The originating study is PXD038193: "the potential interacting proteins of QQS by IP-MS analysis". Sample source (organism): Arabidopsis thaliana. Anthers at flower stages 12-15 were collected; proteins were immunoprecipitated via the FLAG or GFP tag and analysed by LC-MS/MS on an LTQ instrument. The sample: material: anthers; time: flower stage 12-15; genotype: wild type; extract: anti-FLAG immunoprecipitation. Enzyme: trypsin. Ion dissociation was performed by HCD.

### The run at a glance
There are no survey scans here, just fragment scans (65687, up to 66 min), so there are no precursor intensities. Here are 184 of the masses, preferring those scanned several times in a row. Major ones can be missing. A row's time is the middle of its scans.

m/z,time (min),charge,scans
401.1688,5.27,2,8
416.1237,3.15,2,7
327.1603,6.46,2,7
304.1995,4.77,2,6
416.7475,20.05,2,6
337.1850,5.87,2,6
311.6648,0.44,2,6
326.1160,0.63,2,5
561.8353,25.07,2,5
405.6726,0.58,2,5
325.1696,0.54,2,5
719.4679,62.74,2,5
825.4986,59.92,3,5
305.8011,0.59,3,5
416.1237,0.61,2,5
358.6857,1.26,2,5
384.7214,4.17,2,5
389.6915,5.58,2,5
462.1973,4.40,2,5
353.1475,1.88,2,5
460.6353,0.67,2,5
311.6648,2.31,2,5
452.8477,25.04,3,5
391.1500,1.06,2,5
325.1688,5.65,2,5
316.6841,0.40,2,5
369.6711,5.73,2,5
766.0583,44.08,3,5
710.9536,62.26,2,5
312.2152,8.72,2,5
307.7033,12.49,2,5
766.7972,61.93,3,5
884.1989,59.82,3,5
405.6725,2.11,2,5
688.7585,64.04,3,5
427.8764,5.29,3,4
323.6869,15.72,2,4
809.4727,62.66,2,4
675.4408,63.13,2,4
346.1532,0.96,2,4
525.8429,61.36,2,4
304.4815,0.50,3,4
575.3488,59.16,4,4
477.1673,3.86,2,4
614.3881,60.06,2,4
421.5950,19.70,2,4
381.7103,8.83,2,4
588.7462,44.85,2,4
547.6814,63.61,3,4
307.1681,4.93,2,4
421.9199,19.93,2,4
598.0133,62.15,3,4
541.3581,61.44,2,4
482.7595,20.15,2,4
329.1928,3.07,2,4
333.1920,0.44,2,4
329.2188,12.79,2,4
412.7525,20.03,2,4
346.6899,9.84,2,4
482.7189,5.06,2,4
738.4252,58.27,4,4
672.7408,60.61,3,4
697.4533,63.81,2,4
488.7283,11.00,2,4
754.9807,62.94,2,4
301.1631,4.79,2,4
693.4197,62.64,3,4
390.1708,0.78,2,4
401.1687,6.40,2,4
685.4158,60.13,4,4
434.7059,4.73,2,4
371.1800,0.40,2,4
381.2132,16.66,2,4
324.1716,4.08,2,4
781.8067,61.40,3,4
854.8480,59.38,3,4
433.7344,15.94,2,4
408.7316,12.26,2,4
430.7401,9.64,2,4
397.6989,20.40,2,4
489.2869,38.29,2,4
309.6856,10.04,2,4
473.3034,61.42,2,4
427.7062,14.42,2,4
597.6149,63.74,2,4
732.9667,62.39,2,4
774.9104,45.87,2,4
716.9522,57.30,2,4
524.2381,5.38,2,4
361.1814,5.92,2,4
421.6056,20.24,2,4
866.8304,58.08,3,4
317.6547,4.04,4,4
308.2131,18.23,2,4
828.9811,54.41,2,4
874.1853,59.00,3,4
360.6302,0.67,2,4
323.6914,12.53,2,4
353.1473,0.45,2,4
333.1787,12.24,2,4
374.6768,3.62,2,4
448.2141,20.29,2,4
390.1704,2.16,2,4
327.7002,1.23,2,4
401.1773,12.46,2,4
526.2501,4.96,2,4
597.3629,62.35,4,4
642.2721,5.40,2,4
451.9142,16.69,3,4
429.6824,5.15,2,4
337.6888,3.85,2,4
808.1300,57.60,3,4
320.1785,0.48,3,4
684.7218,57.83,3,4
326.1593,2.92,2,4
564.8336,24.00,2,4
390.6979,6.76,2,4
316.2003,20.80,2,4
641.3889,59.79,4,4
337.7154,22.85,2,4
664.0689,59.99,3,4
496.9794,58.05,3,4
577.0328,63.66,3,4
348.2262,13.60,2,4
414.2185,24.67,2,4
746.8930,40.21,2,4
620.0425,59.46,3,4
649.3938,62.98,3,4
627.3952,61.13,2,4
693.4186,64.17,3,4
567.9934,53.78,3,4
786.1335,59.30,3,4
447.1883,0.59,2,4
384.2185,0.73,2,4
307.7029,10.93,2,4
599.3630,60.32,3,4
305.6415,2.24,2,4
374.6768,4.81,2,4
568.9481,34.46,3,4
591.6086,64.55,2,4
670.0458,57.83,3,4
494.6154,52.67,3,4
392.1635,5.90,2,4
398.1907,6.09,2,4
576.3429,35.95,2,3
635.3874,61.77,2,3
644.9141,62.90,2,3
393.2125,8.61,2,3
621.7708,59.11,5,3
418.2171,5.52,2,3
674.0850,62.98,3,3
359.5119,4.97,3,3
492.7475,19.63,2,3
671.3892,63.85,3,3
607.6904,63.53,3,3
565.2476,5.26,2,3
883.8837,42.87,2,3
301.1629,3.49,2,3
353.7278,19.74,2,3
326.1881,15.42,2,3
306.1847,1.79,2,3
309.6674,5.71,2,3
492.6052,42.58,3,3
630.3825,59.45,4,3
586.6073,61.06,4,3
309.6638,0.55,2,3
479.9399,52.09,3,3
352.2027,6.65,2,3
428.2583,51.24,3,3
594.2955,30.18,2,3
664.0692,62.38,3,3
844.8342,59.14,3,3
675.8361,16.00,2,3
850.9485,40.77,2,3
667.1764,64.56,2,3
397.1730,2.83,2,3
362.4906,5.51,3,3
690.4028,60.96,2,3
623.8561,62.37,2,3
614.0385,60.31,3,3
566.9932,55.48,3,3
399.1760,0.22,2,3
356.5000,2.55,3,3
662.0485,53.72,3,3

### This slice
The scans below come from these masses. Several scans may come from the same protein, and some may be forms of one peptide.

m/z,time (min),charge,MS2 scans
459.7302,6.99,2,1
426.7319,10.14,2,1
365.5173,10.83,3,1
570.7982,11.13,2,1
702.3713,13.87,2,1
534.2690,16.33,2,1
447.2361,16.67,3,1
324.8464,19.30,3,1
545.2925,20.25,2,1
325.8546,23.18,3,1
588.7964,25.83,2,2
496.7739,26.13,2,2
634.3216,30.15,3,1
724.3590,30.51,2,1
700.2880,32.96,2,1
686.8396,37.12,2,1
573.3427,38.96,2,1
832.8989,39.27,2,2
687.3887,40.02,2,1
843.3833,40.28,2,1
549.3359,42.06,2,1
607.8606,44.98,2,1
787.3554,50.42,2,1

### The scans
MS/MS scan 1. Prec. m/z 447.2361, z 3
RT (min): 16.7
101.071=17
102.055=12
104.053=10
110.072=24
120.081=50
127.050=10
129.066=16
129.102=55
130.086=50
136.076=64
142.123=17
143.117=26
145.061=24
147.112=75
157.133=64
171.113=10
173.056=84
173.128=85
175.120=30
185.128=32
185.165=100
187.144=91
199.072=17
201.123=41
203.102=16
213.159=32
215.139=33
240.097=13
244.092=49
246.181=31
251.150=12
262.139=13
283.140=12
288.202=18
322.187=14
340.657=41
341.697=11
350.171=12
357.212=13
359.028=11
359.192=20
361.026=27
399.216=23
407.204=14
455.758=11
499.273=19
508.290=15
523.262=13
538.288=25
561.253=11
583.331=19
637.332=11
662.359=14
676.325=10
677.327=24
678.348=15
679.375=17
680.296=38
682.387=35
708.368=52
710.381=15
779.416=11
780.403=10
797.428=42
Annotation: 147.112: y1 +K; 797.428: y7; 399.216: y7^2; 455.758: y8^2 +L; 499.273: y9^2 +S; 173.056: b2 +DG; 244.092: b3 +A; 129.102: y1-H2O; 130.086: y1-NH3; 508.290: y4-NH3; 779.416: y7-H2O; 780.403: y7-NH3; 145.061: a2; 359.192: internal SLSA; 101.071: imm Q; 110.072: imm H
Peptide: DGAVSLSANHLQK
Assignment confidence: 99%
Other contenders: none close
Source protein: Dolichyl-diphosphooligosaccharide--protein glycosyltransferase subunit 2 (RPN2, Q93Z16)

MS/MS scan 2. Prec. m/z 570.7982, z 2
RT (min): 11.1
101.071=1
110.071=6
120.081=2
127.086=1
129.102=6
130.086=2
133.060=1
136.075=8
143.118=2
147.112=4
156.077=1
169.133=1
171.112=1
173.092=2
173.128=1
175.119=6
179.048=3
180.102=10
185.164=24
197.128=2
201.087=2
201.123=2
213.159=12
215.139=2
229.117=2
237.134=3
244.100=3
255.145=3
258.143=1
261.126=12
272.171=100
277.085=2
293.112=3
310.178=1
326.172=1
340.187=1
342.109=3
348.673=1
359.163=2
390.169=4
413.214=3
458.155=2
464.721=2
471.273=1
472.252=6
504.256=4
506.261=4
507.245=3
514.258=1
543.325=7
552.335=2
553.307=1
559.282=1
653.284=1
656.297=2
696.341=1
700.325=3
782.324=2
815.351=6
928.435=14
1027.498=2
Annotation: 147.112: y1 +K; 413.214: y3 +HE; 700.325: y6 +ESA; 815.351: y7 +D; 928.435: y8 +L; 464.721: y8^2; 1027.498: y9 +V; 514.258: y9^2; 213.159: b2 +IV; 129.102: y1-H2O; 130.086: y1-NH3; 258.143: y2-H2O; 185.164: a2; 110.071: imm H
Peptide: IVLDESAHEK
Assignment confidence: 99%
Other contenders: none close
Source protein: Dolichyl-diphosphooligosaccharide--protein glycosyltransferase subunit 2 (RPN2, Q93Z16)

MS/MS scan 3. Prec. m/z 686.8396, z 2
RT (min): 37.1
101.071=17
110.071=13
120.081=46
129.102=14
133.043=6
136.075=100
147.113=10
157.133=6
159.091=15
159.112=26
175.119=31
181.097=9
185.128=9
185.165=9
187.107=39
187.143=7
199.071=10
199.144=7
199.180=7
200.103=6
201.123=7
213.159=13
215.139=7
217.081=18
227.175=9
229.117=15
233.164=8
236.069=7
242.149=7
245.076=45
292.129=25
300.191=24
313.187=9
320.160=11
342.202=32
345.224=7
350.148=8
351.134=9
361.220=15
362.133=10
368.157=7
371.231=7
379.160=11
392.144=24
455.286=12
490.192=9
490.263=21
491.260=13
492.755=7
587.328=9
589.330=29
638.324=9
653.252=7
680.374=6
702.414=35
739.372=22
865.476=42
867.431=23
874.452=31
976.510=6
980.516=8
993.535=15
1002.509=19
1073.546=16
Annotation: 175.119: y1 +R; 361.220: y3 +SV; 490.263: y4 +E; 589.330: y5 +V; 702.414: y6 +L; 865.476: y7 +Y; 993.535: y8 +Q; 217.081: b2 +ES; 976.510: y8-NH3; 199.071: b2-H2O; 362.133: b3-H2O; 490.192: b4-H2O; 653.252: b5-H2O; 342.202: internal LVE; 379.160: internal SYQ; 101.071: imm Q; 136.075: imm Y
Peptide: ESYQYLVESVR
Assignment confidence: 99%
Other contenders: none close
Source protein: 2-methoxy-6-polyprenyl-1,4-benzoquinol methylase, mitochondrial (COQ5, Q9LVC8)
Looks chimeric with: SVLAQWTNQGIR/2 at m/z 686.87, with 187.107: b2; 300.191: b3; 345.224: y3; 371.231: b4; 587.328: y5; 874.452: y7; 1002.509: y8; 1073.546: y9

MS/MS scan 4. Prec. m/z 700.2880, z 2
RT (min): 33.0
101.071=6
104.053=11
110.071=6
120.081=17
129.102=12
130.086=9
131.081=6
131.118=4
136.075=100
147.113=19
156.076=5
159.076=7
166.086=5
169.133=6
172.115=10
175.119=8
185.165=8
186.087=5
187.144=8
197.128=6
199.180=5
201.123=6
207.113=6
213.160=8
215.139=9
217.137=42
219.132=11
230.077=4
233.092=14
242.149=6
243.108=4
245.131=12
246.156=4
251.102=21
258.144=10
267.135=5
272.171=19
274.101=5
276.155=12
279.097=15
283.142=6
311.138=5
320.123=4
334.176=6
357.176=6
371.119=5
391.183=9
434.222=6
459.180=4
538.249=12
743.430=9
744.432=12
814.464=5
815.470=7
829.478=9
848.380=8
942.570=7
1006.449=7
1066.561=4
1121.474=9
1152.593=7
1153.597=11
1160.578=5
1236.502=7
Annotation: 147.113: y1 +K; 276.155: y2 +E; 391.183: y3 +D; 538.249: y4 +F; 848.380: y6 +FY; 1006.449: y8 +GT; 1121.474: y9 +D; 1236.502: y10 +D; 279.097: b2 +YD; 129.102: y1-H2O; 130.086: y1-NH3; 258.144: y2-H2O; 251.102: a2; 274.101: internal DGT; 120.081: imm F; 136.075: imm Y
Peptide: YDDGTFYFDEK
Assignment confidence: 99%
Other contenders: none close
Source protein: Dolichyl-diphosphooligosaccharide--protein glycosyltransferase subunit 2 (RPN2, Q93Z16)

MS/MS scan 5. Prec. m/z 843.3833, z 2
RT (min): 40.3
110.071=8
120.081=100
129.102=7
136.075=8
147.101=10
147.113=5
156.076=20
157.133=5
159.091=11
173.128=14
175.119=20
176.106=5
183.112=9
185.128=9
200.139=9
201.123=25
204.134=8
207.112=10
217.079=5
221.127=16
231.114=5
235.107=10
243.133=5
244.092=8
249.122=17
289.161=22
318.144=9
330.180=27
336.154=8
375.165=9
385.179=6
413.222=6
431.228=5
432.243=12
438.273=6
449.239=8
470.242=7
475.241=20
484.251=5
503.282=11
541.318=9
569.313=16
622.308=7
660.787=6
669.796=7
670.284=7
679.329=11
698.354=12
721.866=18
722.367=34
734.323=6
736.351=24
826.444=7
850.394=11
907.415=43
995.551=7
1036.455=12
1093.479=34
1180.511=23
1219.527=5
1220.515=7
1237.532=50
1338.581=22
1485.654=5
Annotation: 175.119: y1 +R; 289.161: y2 +N; 475.241: y3 +W; 622.308: y4 +F; 679.329: y5 +G; 736.351: y6 +G; 850.394: y7 +N; 907.415: y8 +G; 1036.455: y9 +E; 1093.479: y10 +G; 1180.511: y11 +S; 1237.532: y12 +G; 1338.581: y13 +T; 669.796: y13^2; 1485.654: y14 +F; 201.123: b2 +LS; 449.239: b4 +FT; 1219.527: y12-H2O; 1220.515: y12-NH3; 660.787: y13-H2O^2; 734.323: y14-H2O^2; 183.112: b2-H2O; 330.180: b3-H2O; 431.228: b4-H2O; 173.128: a2; 207.112: internal SF-CO; 221.127: internal FT-CO; 231.114: internal FT-H2O; 235.107: internal SF; 244.092: internal GEG; 249.122: internal FT; 318.144: internal SFT-H2O; 336.154: internal SFT; 120.081: imm F; 159.091: imm W
Peptide: LSFTGSGEGNGGFWNR
Assignment confidence: 99%
Other contenders: none close
Source protein: Thioredoxin reductase 2 (NTR2, Q39242)

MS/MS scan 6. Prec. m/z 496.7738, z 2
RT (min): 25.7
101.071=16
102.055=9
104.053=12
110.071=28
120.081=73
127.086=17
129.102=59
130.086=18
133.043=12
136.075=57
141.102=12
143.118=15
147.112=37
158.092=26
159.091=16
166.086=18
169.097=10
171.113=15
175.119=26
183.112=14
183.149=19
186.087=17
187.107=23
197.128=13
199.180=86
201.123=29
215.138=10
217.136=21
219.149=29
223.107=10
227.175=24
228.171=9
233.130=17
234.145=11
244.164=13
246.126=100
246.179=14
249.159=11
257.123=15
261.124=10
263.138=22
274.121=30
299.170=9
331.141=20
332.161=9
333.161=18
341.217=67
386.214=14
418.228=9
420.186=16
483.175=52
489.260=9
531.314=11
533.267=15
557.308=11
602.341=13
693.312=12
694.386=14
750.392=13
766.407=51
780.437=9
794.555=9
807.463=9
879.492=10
Annotation: 147.112: y1 +K; 244.164: y2 +P; 418.228: y4 +SS; 531.314: y5 +L; 187.107: b2 +VS; 129.102: y1-H2O; 130.086: y1-NH3; 169.097: b2-H2O; 557.308: b5-H2O; 101.071: imm Q; 120.081: imm F
Peptide: VSFQLSSPK
Assignment confidence: 80%
Other contenders: none close

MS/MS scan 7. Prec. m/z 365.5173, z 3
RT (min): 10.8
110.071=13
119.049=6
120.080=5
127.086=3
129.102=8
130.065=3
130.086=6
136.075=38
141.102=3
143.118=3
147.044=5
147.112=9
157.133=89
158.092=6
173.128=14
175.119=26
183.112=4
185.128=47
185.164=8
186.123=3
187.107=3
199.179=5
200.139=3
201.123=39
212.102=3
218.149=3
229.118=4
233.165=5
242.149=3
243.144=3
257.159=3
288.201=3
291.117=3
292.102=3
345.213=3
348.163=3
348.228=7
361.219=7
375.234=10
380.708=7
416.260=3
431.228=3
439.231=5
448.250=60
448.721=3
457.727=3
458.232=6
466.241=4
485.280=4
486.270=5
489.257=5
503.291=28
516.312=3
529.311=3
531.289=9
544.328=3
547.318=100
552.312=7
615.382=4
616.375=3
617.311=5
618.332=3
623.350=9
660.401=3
Annotation: 175.119: y1 +R; 439.231: y3 +TY; 552.312: y4 +L; 623.350: y5 +A; 380.708: y6^2 +H; 466.241: y8^2 +GN; 158.092: y1-NH3; 457.727: y8-NH3^2; 110.071: imm H; 136.075: imm Y
Peptide: YGNHALTYR
Assignment confidence: 99%
Other contenders: none close
Source protein: Serine/threonine protein phosphatase 2A regulatory subunit B''beta (B''BETA, Q5QIT3) (or a close relative)

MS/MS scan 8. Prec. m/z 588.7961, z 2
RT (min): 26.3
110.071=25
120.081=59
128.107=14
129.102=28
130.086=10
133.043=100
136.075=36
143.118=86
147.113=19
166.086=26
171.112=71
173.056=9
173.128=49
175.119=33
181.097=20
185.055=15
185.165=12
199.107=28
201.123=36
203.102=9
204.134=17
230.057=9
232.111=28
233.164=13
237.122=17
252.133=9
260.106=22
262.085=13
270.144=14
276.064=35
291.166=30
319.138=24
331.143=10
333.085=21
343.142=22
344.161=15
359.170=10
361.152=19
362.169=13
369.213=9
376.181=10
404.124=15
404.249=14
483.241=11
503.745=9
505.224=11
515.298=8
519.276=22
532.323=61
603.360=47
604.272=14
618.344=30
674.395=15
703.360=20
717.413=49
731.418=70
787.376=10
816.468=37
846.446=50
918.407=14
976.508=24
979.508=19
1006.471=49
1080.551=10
Annotation: 175.119: y1 +R; 532.323: y4 +PIF; 603.360: y5 +A; 674.395: y6 +A; 731.418: y7 +G; 846.446: y8 +D; 1006.471: y9 +C(+57.02); 503.745: y9^2; 171.112: b2 +AV; 331.143: b3 +C(+57.02); 515.298: y4-NH3; 143.118: a2; 333.085: internal C(+57.02)DG; 404.124: internal C(+57.02)DGA; 120.081: imm F; 133.043: imm C(cam)
Peptide: AVC(+57.02)DGAAPIFR
Assignment confidence: 99%
Other contenders: none close
Source protein: Thioredoxin reductase 2 (NTR2, Q39242) (or a close relative)

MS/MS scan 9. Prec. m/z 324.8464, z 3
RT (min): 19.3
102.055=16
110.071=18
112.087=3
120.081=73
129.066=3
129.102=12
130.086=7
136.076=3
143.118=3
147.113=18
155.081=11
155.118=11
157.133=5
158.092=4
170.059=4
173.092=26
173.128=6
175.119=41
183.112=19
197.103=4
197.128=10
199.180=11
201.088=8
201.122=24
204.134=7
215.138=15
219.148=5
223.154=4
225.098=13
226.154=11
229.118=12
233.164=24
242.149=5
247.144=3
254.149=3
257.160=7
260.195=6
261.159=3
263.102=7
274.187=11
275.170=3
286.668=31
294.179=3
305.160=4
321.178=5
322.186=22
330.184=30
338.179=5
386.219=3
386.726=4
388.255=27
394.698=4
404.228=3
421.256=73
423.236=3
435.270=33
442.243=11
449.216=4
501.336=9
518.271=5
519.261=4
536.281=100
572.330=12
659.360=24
Annotation: 175.119: y1 +R; 322.186: y2 +F; 435.270: y3 +I; 572.330: y4 +H; 286.668: y4^2; 659.360: y5 +S; 330.184: y5^2; 386.726: y6^2 +I; 201.088: b2 +AE; 158.092: y1-NH3; 305.160: y2-NH3; 321.178: y5-H2O^2; 442.243: y7-H2O^2; 173.092: a2; 338.179: internal ISH; 102.055: imm E; 110.071: imm H; 112.087: imm R-NH3; 120.081: imm F
Peptide: AEISHIFR
Assignment confidence: 99%
Other contenders: none close
Source protein: Dolichyl-diphosphooligosaccharide--protein glycosyltransferase subunit 2 (RPN2, Q93Z16)

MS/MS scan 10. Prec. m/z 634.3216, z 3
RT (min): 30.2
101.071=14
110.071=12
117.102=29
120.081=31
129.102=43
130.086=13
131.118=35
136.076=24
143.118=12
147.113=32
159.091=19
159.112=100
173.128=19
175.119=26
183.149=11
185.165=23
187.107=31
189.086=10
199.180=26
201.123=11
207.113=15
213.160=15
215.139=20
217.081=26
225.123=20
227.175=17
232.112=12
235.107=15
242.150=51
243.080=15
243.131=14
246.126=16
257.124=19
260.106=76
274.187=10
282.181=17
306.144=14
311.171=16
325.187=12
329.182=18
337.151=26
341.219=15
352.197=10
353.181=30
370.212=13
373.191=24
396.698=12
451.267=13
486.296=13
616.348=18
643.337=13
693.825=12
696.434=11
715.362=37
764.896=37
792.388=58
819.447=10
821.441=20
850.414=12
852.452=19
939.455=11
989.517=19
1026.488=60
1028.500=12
Annotation: 175.119: y1 +R; 852.452: y8; 989.517: y9 +H; 643.337: y13^2; 715.362: y15^2 +GS; 764.896: y16^2 +V; 821.441: y17^2 +I; 260.106: b2 +VC(+57.02); 373.191: b3 +I; 232.112: a2; 110.071: imm H; 136.076: imm Y
Peptide: VC(+57.02)IVGSGPAAHTAAIYASR
Assignment confidence: 90%
Other contenders: none close
Source protein: Thioredoxin reductase 2 (NTR2, Q39242)

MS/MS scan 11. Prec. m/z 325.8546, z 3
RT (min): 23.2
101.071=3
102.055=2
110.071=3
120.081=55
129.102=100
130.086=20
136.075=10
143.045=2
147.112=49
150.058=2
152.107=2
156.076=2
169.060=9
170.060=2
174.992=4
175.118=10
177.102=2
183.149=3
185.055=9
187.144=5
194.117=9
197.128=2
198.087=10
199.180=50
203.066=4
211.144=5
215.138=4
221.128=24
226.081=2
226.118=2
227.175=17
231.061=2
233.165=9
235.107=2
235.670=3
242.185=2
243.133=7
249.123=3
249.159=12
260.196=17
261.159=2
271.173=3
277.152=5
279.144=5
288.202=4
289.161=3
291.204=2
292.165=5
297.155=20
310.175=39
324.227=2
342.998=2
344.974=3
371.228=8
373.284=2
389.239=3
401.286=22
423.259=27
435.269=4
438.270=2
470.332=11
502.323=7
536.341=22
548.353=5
Annotation: 147.112: y1 +K; 260.196: y2 +L; 373.284: y3 +L; 187.144: y3^2; 470.332: y4 +P; 235.670: y4^2; 231.061: b2 +DD; 129.102: y1-H2O; 130.086: y1-NH3; 242.185: y2-H2O; 291.204: y5-NH3^2; 203.066: a2; 324.227: internal PLL; 120.081: imm F
Peptide: DDFKPLLK
Assignment confidence: 75%
Other contenders: none close
Source protein: Serine/threonine protein phosphatase 2A regulatory subunit B''beta (B''BETA, Q5QIT3) (or a close relative), if the peptide is right

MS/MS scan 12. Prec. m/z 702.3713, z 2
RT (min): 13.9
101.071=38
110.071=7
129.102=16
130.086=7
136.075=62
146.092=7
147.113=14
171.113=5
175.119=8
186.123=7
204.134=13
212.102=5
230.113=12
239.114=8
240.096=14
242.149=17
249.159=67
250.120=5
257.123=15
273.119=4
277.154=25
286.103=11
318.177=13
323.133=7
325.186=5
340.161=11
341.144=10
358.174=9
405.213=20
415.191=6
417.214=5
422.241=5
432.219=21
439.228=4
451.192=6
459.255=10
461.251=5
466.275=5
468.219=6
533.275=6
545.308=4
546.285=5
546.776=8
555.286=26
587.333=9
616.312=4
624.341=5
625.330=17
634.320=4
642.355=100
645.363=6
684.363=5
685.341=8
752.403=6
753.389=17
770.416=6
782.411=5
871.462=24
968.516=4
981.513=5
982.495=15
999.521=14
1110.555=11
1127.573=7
Annotation: 147.113: y1 +K; 204.134: y2 +G; 318.177: y3 +N; 432.219: y4 +N; 545.308: y5 +L; 642.355: y6 +P; 770.416: y7 +Q; 871.462: y8 +T; 999.521: y9 +Q; 1127.573: y10 +Q; 277.154: b2 +YL; 405.213: b3 +Q; 533.275: b4 +Q; 634.320: b5 +T; 129.102: y1-H2O; 130.086: y1-NH3; 186.123: y2-H2O; 415.191: y4-NH3; 625.330: y6-NH3; 753.389: y7-NH3; 981.513: y9-H2O; 982.495: y9-NH3; 1110.555: y10-NH3; 555.286: y10-H2O^2; 616.312: b5-H2O; 249.159: a2; 212.102: internal QT-H2O; 230.113: internal QT; 242.149: internal LQ; 257.123: internal QQ; 325.186: internal PLN; 340.161: internal QQT-H2O; 358.174: internal QQT; 439.228: internal PLNN; 101.071: imm Q; 136.075: imm Y
Peptide: YLQQTQPLNNGK
Assignment confidence: 99%
Other contenders: none close
Source protein: Xylulose kinase 2 (XK2, Q949W8)

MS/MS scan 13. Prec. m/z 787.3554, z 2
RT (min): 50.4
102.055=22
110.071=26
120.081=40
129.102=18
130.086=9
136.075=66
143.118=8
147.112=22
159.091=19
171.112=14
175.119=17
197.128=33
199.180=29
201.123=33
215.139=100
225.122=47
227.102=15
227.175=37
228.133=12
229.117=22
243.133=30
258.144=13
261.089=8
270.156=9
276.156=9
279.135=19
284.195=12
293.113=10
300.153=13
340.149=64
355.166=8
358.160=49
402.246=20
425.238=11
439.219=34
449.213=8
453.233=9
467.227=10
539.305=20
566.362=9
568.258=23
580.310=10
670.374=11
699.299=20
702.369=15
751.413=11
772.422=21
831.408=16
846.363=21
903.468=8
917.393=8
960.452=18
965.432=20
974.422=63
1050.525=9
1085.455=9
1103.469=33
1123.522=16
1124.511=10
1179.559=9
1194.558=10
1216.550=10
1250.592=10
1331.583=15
Annotation: 147.112: y1 +K; 276.156: y2 +E; 439.219: y3 +Y; 568.258: y4 +E; 699.299: y5 +M; 846.363: y6 +F; 917.393: y7 +A; 974.422: y8 +G; 1103.469: y9 +E; 1216.550: y10 +L; 1331.583: y11 +D; 243.133: b2 +EL; 358.160: b3 +D; 129.102: y1-H2O; 130.086: y1-NH3; 258.144: y2-H2O; 1085.455: y9-H2O; 225.122: b2-H2O; 340.149: b3-H2O; 453.233: b4-H2O; 102.055: a1; 215.139: a2; 201.123: internal LD-CO; 229.117: internal LD; 261.089: internal ME; 293.113: internal EY; 300.153: internal LEG; 120.081: imm F; 136.075: imm Y
Peptide: ELDLEGAFMEYEK
Assignment confidence: 99%
Other contenders: none close
Source protein: Farnesyl pyrophosphate synthase 2 (FPS2, Q43315)

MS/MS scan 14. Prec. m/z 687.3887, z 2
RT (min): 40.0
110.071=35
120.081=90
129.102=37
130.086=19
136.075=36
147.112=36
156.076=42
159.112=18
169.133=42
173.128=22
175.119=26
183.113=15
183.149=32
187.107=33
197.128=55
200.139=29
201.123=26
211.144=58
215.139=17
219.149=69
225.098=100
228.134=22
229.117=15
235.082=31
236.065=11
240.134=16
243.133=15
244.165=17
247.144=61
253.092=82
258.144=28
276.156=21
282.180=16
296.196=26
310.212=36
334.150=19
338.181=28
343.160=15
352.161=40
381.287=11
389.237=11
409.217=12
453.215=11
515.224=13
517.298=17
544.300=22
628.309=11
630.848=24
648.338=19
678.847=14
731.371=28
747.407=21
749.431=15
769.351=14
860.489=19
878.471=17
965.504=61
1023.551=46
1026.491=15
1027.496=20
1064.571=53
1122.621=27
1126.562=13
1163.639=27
Annotation: 175.119: y1 +R; 409.217: y3 +YA; 749.431: y6 +QVL; 878.471: y7 +E; 965.504: y8 +S; 1064.571: y9 +V; 1163.639: y10 +V; 630.848: y11^2 +P; 211.144: b2 +LP; 310.212: b3 +V; 183.149: a2; 296.196: internal PVV; 136.075: imm Y
Peptide: LPVVSEQVLYAR
Assignment confidence: 90%
Other contenders: none close
Source protein: At5g11330 (At5g11330, Q9LFM4)

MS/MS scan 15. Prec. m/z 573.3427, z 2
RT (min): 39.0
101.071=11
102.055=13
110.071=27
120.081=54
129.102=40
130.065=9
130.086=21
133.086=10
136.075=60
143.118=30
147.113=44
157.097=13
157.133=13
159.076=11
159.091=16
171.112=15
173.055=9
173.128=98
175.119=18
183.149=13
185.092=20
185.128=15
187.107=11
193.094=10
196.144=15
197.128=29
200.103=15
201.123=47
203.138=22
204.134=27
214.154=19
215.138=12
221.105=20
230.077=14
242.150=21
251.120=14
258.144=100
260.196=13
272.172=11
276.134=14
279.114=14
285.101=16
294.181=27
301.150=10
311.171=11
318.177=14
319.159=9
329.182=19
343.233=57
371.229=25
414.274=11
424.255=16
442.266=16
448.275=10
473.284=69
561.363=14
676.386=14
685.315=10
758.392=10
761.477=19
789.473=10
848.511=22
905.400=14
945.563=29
Annotation: 147.113: y1 +K; 448.275: y4 +SLT; 561.363: y5 +I; 761.477: y7 +TV; 848.511: y8 +S; 945.563: y9 +P; 473.284: y9^2; 201.123: b2 +SL; 129.102: y1-H2O; 130.086: y1-NH3; 343.233: y3-H2O; 173.128: a2
Peptide: SLPSTVISLTK
Assignment confidence: 98%
Other contenders: none close
Source protein: Dolichyl-diphosphooligosaccharide--protein glycosyltransferase subunit 2 (RPN2, Q93Z16)

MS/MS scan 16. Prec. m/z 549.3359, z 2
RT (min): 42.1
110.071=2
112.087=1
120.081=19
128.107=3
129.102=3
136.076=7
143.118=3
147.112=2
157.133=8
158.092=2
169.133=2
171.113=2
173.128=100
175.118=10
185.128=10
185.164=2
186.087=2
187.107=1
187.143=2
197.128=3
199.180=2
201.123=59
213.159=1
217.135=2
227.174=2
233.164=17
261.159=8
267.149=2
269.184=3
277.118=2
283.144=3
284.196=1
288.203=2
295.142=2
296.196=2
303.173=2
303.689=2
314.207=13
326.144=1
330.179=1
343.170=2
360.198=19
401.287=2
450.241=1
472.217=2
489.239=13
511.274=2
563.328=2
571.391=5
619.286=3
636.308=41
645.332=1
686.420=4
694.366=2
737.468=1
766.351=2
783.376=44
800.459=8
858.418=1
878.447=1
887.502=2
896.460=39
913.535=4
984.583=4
Annotation: 175.118: y1 +R; 288.203: y2 +L; 401.287: y3 +L; 571.391: y5 +GI; 686.420: y6 +D; 800.459: y7 +N; 984.583: y9 +AI; 185.128: b2 +IA; 158.092: y1-NH3; 157.133: a2; 112.087: imm R-NH3
Peptide: IAINDGILLR
Assignment confidence: 90%
Other contenders: none close
Source protein: Farnesyl pyrophosphate synthase 2 (FPS2, Q43315)

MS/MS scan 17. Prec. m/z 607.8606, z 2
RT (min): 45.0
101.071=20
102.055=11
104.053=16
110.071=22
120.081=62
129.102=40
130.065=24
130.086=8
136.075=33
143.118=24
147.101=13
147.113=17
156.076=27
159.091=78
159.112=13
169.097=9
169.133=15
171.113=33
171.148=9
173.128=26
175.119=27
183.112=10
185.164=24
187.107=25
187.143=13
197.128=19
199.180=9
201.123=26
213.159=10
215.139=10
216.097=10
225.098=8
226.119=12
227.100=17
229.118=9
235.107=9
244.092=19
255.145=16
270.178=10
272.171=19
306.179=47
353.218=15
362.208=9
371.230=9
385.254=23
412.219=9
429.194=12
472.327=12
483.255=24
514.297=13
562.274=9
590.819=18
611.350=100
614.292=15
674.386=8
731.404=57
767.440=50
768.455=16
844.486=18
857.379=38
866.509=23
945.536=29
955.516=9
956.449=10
Annotation: 175.119: y1 +R; 472.327: y4 +ALL; 674.386: y6 +SD; 731.404: y7 +G; 844.486: y8 +L; 945.536: y9 +T; 171.113: b2 +GL; 270.178: b3 +V; 371.230: b4 +T; 514.297: y10-NH3^2; 353.218: b4-H2O; 143.118: a2
Peptide: GLVTLGSDALLR
Assignment confidence: 99%
Other contenders: none close
Source protein: Probable sucrose-phosphate synthase 3 (SPS3, Q8RY24)

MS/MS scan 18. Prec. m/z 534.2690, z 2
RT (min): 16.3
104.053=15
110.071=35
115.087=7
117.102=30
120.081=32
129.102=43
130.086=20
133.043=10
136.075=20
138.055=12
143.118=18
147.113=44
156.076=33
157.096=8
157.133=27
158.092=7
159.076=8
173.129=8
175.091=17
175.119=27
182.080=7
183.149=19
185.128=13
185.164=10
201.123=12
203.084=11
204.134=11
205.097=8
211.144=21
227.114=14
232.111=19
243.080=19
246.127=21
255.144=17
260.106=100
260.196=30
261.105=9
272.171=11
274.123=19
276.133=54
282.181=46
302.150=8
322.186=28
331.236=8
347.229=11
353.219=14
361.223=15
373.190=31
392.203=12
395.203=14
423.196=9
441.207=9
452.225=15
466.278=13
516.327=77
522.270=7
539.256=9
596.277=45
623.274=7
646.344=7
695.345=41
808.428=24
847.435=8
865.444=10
Annotation: 156.076: y1 +H; 227.114: y2 +A; 395.203: y4 +PA; 452.225: y5 +G; 539.256: y6 +S; 596.277: y7 +G; 695.345: y8 +V; 808.428: y9 +I; 260.106: b2 +VC(+57.02); 373.190: b3 +I; 232.111: a2; 110.071: imm H; 133.043: imm C(cam)
Peptide: VC(+57.02)IVGSGPAAH
Assignment confidence: 99%
Other contenders: none close
Source protein: Thioredoxin reductase 2 (NTR2, Q39242)

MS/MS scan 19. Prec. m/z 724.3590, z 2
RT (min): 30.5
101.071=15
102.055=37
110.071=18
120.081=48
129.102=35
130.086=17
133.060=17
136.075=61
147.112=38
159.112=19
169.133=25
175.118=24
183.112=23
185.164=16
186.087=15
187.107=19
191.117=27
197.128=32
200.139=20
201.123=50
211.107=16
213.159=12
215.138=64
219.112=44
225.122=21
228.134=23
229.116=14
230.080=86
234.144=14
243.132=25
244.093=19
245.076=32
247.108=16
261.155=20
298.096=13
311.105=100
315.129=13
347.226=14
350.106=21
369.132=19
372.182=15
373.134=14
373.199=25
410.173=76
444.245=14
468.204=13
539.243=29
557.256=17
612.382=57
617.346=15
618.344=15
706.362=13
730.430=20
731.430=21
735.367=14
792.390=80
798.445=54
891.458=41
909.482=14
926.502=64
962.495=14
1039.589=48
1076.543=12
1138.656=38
Annotation: 147.112: y1 +K; 234.144: y2 +S; 347.226: y3 +L; 735.367: y7; 792.390: y8 +G; 891.458: y9 +V; 962.495: y10 +A; 1076.543: y11 +N; 243.132: b2 +EI; 557.256: b5 +ENA; 129.102: y1-H2O; 130.086: y1-NH3; 225.122: b2-H2O; 468.204: b4-H2O; 539.243: b5-H2O; 102.055: a1; 215.138: a2; 186.087: internal GGA; 228.134: internal AVG; 315.129: internal ENA
Peptide: EIENAVGGAMELSK
Assignment confidence: 99%
Other contenders: none close
Source protein: Xylulose kinase 2 (XK2, Q949W8)

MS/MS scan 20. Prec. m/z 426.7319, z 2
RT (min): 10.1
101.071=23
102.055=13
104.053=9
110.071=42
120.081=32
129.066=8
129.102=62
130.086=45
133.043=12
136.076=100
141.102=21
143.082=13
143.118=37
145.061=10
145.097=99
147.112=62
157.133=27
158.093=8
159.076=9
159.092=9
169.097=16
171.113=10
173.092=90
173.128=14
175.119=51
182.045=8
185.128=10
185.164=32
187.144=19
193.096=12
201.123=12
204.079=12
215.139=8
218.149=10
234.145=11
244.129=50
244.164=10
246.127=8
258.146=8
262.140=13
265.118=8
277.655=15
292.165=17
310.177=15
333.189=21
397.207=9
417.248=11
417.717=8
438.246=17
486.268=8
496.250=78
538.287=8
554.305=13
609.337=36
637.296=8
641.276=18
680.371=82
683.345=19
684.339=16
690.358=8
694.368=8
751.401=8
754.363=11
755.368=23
Annotation: 175.119: y1 +R; 333.189: y3 +AS; 496.250: y4 +Y; 609.337: y5 +I; 680.371: y6 +A; 751.401: y7 +A; 173.092: b2 +TA; 244.129: b3 +A; 158.093: y1-NH3; 145.097: a2; 143.082: internal AA; 157.133: internal AI-CO; 159.076: internal AS; 185.128: internal AI; 136.076: imm Y
Peptide: TAAIYASR
Assignment confidence: 99%
Other contenders: none close
Source protein: Thioredoxin reductase 2 (NTR2, Q39242)

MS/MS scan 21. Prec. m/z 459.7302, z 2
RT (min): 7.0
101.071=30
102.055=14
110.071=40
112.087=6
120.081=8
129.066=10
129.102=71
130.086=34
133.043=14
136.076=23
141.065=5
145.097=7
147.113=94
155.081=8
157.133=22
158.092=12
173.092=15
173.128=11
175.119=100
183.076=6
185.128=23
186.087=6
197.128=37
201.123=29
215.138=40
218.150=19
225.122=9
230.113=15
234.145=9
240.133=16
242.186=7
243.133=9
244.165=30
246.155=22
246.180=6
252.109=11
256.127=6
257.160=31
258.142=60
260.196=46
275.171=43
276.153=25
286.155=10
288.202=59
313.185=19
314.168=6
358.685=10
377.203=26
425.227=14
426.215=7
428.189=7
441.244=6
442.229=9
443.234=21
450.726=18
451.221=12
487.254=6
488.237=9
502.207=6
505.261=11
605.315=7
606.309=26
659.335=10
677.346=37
Annotation: 147.113: y1 +K; 276.153: y2 +E; 377.203: y3 +T; 605.315: y5 +DL; 186.087: b2 +QG; 129.102: y1-H2O; 130.086: y1-NH3; 258.142: y2-H2O; 101.071: a1; 158.092: a2; 450.726: prec-H2O^2; 102.055: imm E
Peptide: QGQDLTEK
Assignment confidence: 95%
Other contenders: none close
Source protein: Farnesyl pyrophosphate synthase 2 (FPS2, Q43315)

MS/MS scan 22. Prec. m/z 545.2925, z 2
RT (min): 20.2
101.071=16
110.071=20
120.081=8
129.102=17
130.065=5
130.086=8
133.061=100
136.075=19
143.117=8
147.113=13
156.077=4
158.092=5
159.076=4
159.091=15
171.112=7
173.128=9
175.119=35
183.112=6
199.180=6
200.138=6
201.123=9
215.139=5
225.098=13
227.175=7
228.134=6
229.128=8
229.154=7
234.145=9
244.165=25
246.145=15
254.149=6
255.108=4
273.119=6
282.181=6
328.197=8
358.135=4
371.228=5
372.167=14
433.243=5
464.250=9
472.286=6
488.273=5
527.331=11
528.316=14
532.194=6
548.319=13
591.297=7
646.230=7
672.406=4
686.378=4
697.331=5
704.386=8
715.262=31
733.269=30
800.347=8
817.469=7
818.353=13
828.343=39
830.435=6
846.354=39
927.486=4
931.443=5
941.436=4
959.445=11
Annotation: 147.113: y1 +K; 234.145: y2 +S; 591.297: y5 +LED; 704.386: y6 +L; 817.469: y7 +L; 273.119: b3 +GSQ; 129.102: y1-H2O; 130.086: y1-NH3; 686.378: y6-H2O; 255.108: b3-H2O; 101.071: imm Q
Peptide: GSQLLLEDSK
Assignment confidence: 90%
Other contenders: none close
Source protein: Cwf15 / Cwc15 cell cycle control family protein (EMB2769, Q9LK52)

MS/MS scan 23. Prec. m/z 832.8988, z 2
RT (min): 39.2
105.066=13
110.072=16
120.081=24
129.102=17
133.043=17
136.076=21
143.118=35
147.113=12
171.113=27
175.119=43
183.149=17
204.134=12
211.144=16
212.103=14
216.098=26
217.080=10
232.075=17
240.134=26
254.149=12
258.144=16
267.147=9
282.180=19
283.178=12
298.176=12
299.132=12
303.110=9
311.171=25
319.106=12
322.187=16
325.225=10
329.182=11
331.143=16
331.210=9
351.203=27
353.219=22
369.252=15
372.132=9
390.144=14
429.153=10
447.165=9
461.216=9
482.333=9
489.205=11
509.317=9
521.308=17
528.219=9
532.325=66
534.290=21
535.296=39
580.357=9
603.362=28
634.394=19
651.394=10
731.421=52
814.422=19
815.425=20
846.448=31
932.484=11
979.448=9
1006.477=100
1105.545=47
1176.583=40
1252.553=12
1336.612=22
Compared with scan 8, this peptide measures about 488.21 Da heavier. The peaks in common include scan 8's y1, y4, y5, y7, y8 and y9.
Annotation: 175.119: y1 +R; 322.187: y2 +F; 532.325: y4 +PI; 603.362: y5 +A; 731.421: y7 +GA; 846.448: y8 +D; 1006.477: y9 +C(+57.02); 1105.545: y10 +V; 1176.583: y11 +A; 1336.612: y12 +C(+57.02); 171.113: b2 +GI; 258.144: b3 +S; 329.182: b4 +A; 240.134: b3-H2O; 311.171: b4-H2O; 143.118: a2; 183.149: internal PI-CO; 211.144: internal PI; 232.075: internal AC(+57.02); 282.180: internal API; 303.110: internal AC(+57.02)A; 319.106: internal SAC(+57.02); 331.143: internal C(+57.02)AV; 353.219: internal AAPI; 390.144: internal SAC(+57.02)A; 120.081: imm F; 133.043: imm C(cam)
Peptide: GISAC(+57.02)AVC(+57.02)DGAAPIFR
Assignment confidence: 99%
Other contenders: none close
Source protein: Thioredoxin reductase 2 (NTR2, Q39242) (or a close relative)

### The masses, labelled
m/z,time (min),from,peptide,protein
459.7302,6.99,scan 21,QGQDLTEK,FPS2
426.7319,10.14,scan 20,TAAIYASR,NTR2
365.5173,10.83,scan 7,YGNHALTYR,B''BETA (or a close relative)
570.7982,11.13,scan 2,IVLDESAHEK,RPN2
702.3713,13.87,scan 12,YLQQTQPLNNGK,XK2
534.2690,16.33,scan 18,VC(+57.02)IVGSGPAAH,NTR2
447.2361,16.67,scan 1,DGAVSLSANHLQK,RPN2
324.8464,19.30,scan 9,AEISHIFR,RPN2
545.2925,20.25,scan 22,GSQLLLEDSK,Cwf15 / Cwc15 cell cycle control family protein (Q9LK52)
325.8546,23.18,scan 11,DDFKPLLK (uncertain),"B''BETA (or a close relative), if the peptide is right"
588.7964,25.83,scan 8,AVC(+57.02)DGAAPIFR,NTR2 (or a close relative)
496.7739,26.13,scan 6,VSFQLSSPK (uncertain),-
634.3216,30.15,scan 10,VC(+57.02)IVGSGPAAHTAAIYASR,NTR2
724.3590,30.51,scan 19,EIENAVGGAMELSK,XK2
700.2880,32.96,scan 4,YDDGTFYFDEK,RPN2
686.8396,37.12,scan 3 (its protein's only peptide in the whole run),ESYQYLVESVR,COQ5 (rests on one peptide)
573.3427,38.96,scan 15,SLPSTVISLTK,RPN2
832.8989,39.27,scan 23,GISAC(+57.02)AVC(+57.02)DGAAPIFR,NTR2 (or a close relative)
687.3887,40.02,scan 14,LPVVSEQVLYAR,At5g11330 (Q9LFM4)
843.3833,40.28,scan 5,LSFTGSGEGNGGFWNR,NTR2
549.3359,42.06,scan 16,IAINDGILLR,FPS2
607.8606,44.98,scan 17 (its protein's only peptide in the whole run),GLVTLGSDALLR,SPS3 (rests on one peptide)
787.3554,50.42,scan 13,ELDLEGAFMEYEK,FPS2

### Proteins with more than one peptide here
- Scans 1, 2, 4, 9 and 15: 5 peptides of Dolichyl-diphosphooligosaccharide--protein glycosyltransferase subunit 2 (RPN2, Q93Z16). These scans cover residues 227-237, 315-325, 396-405, 451-463 and 577-584 of its 691 residues.
- Scans 5, 8, 10, 18, 20 and 23: 6 peptides of Thioredoxin reductase 2 (NTR2, Q39242). These scans cover residues 61-79 and 177-208 of its 383 residues. 2 of the peptides could also come from a close relative.
- Scans 12 and 19: 2 peptides of Xylulose kinase 2 (XK2, Q949W8). These scans cover residues 151-164 and 365-376 of its 558 residues.
- Scans 13, 16 and 21: 3 peptides of Farnesyl pyrophosphate synthase 2 (FPS2, Q43315). These scans cover residues 63-70, 117-126 and 296-308 of its 342 residues.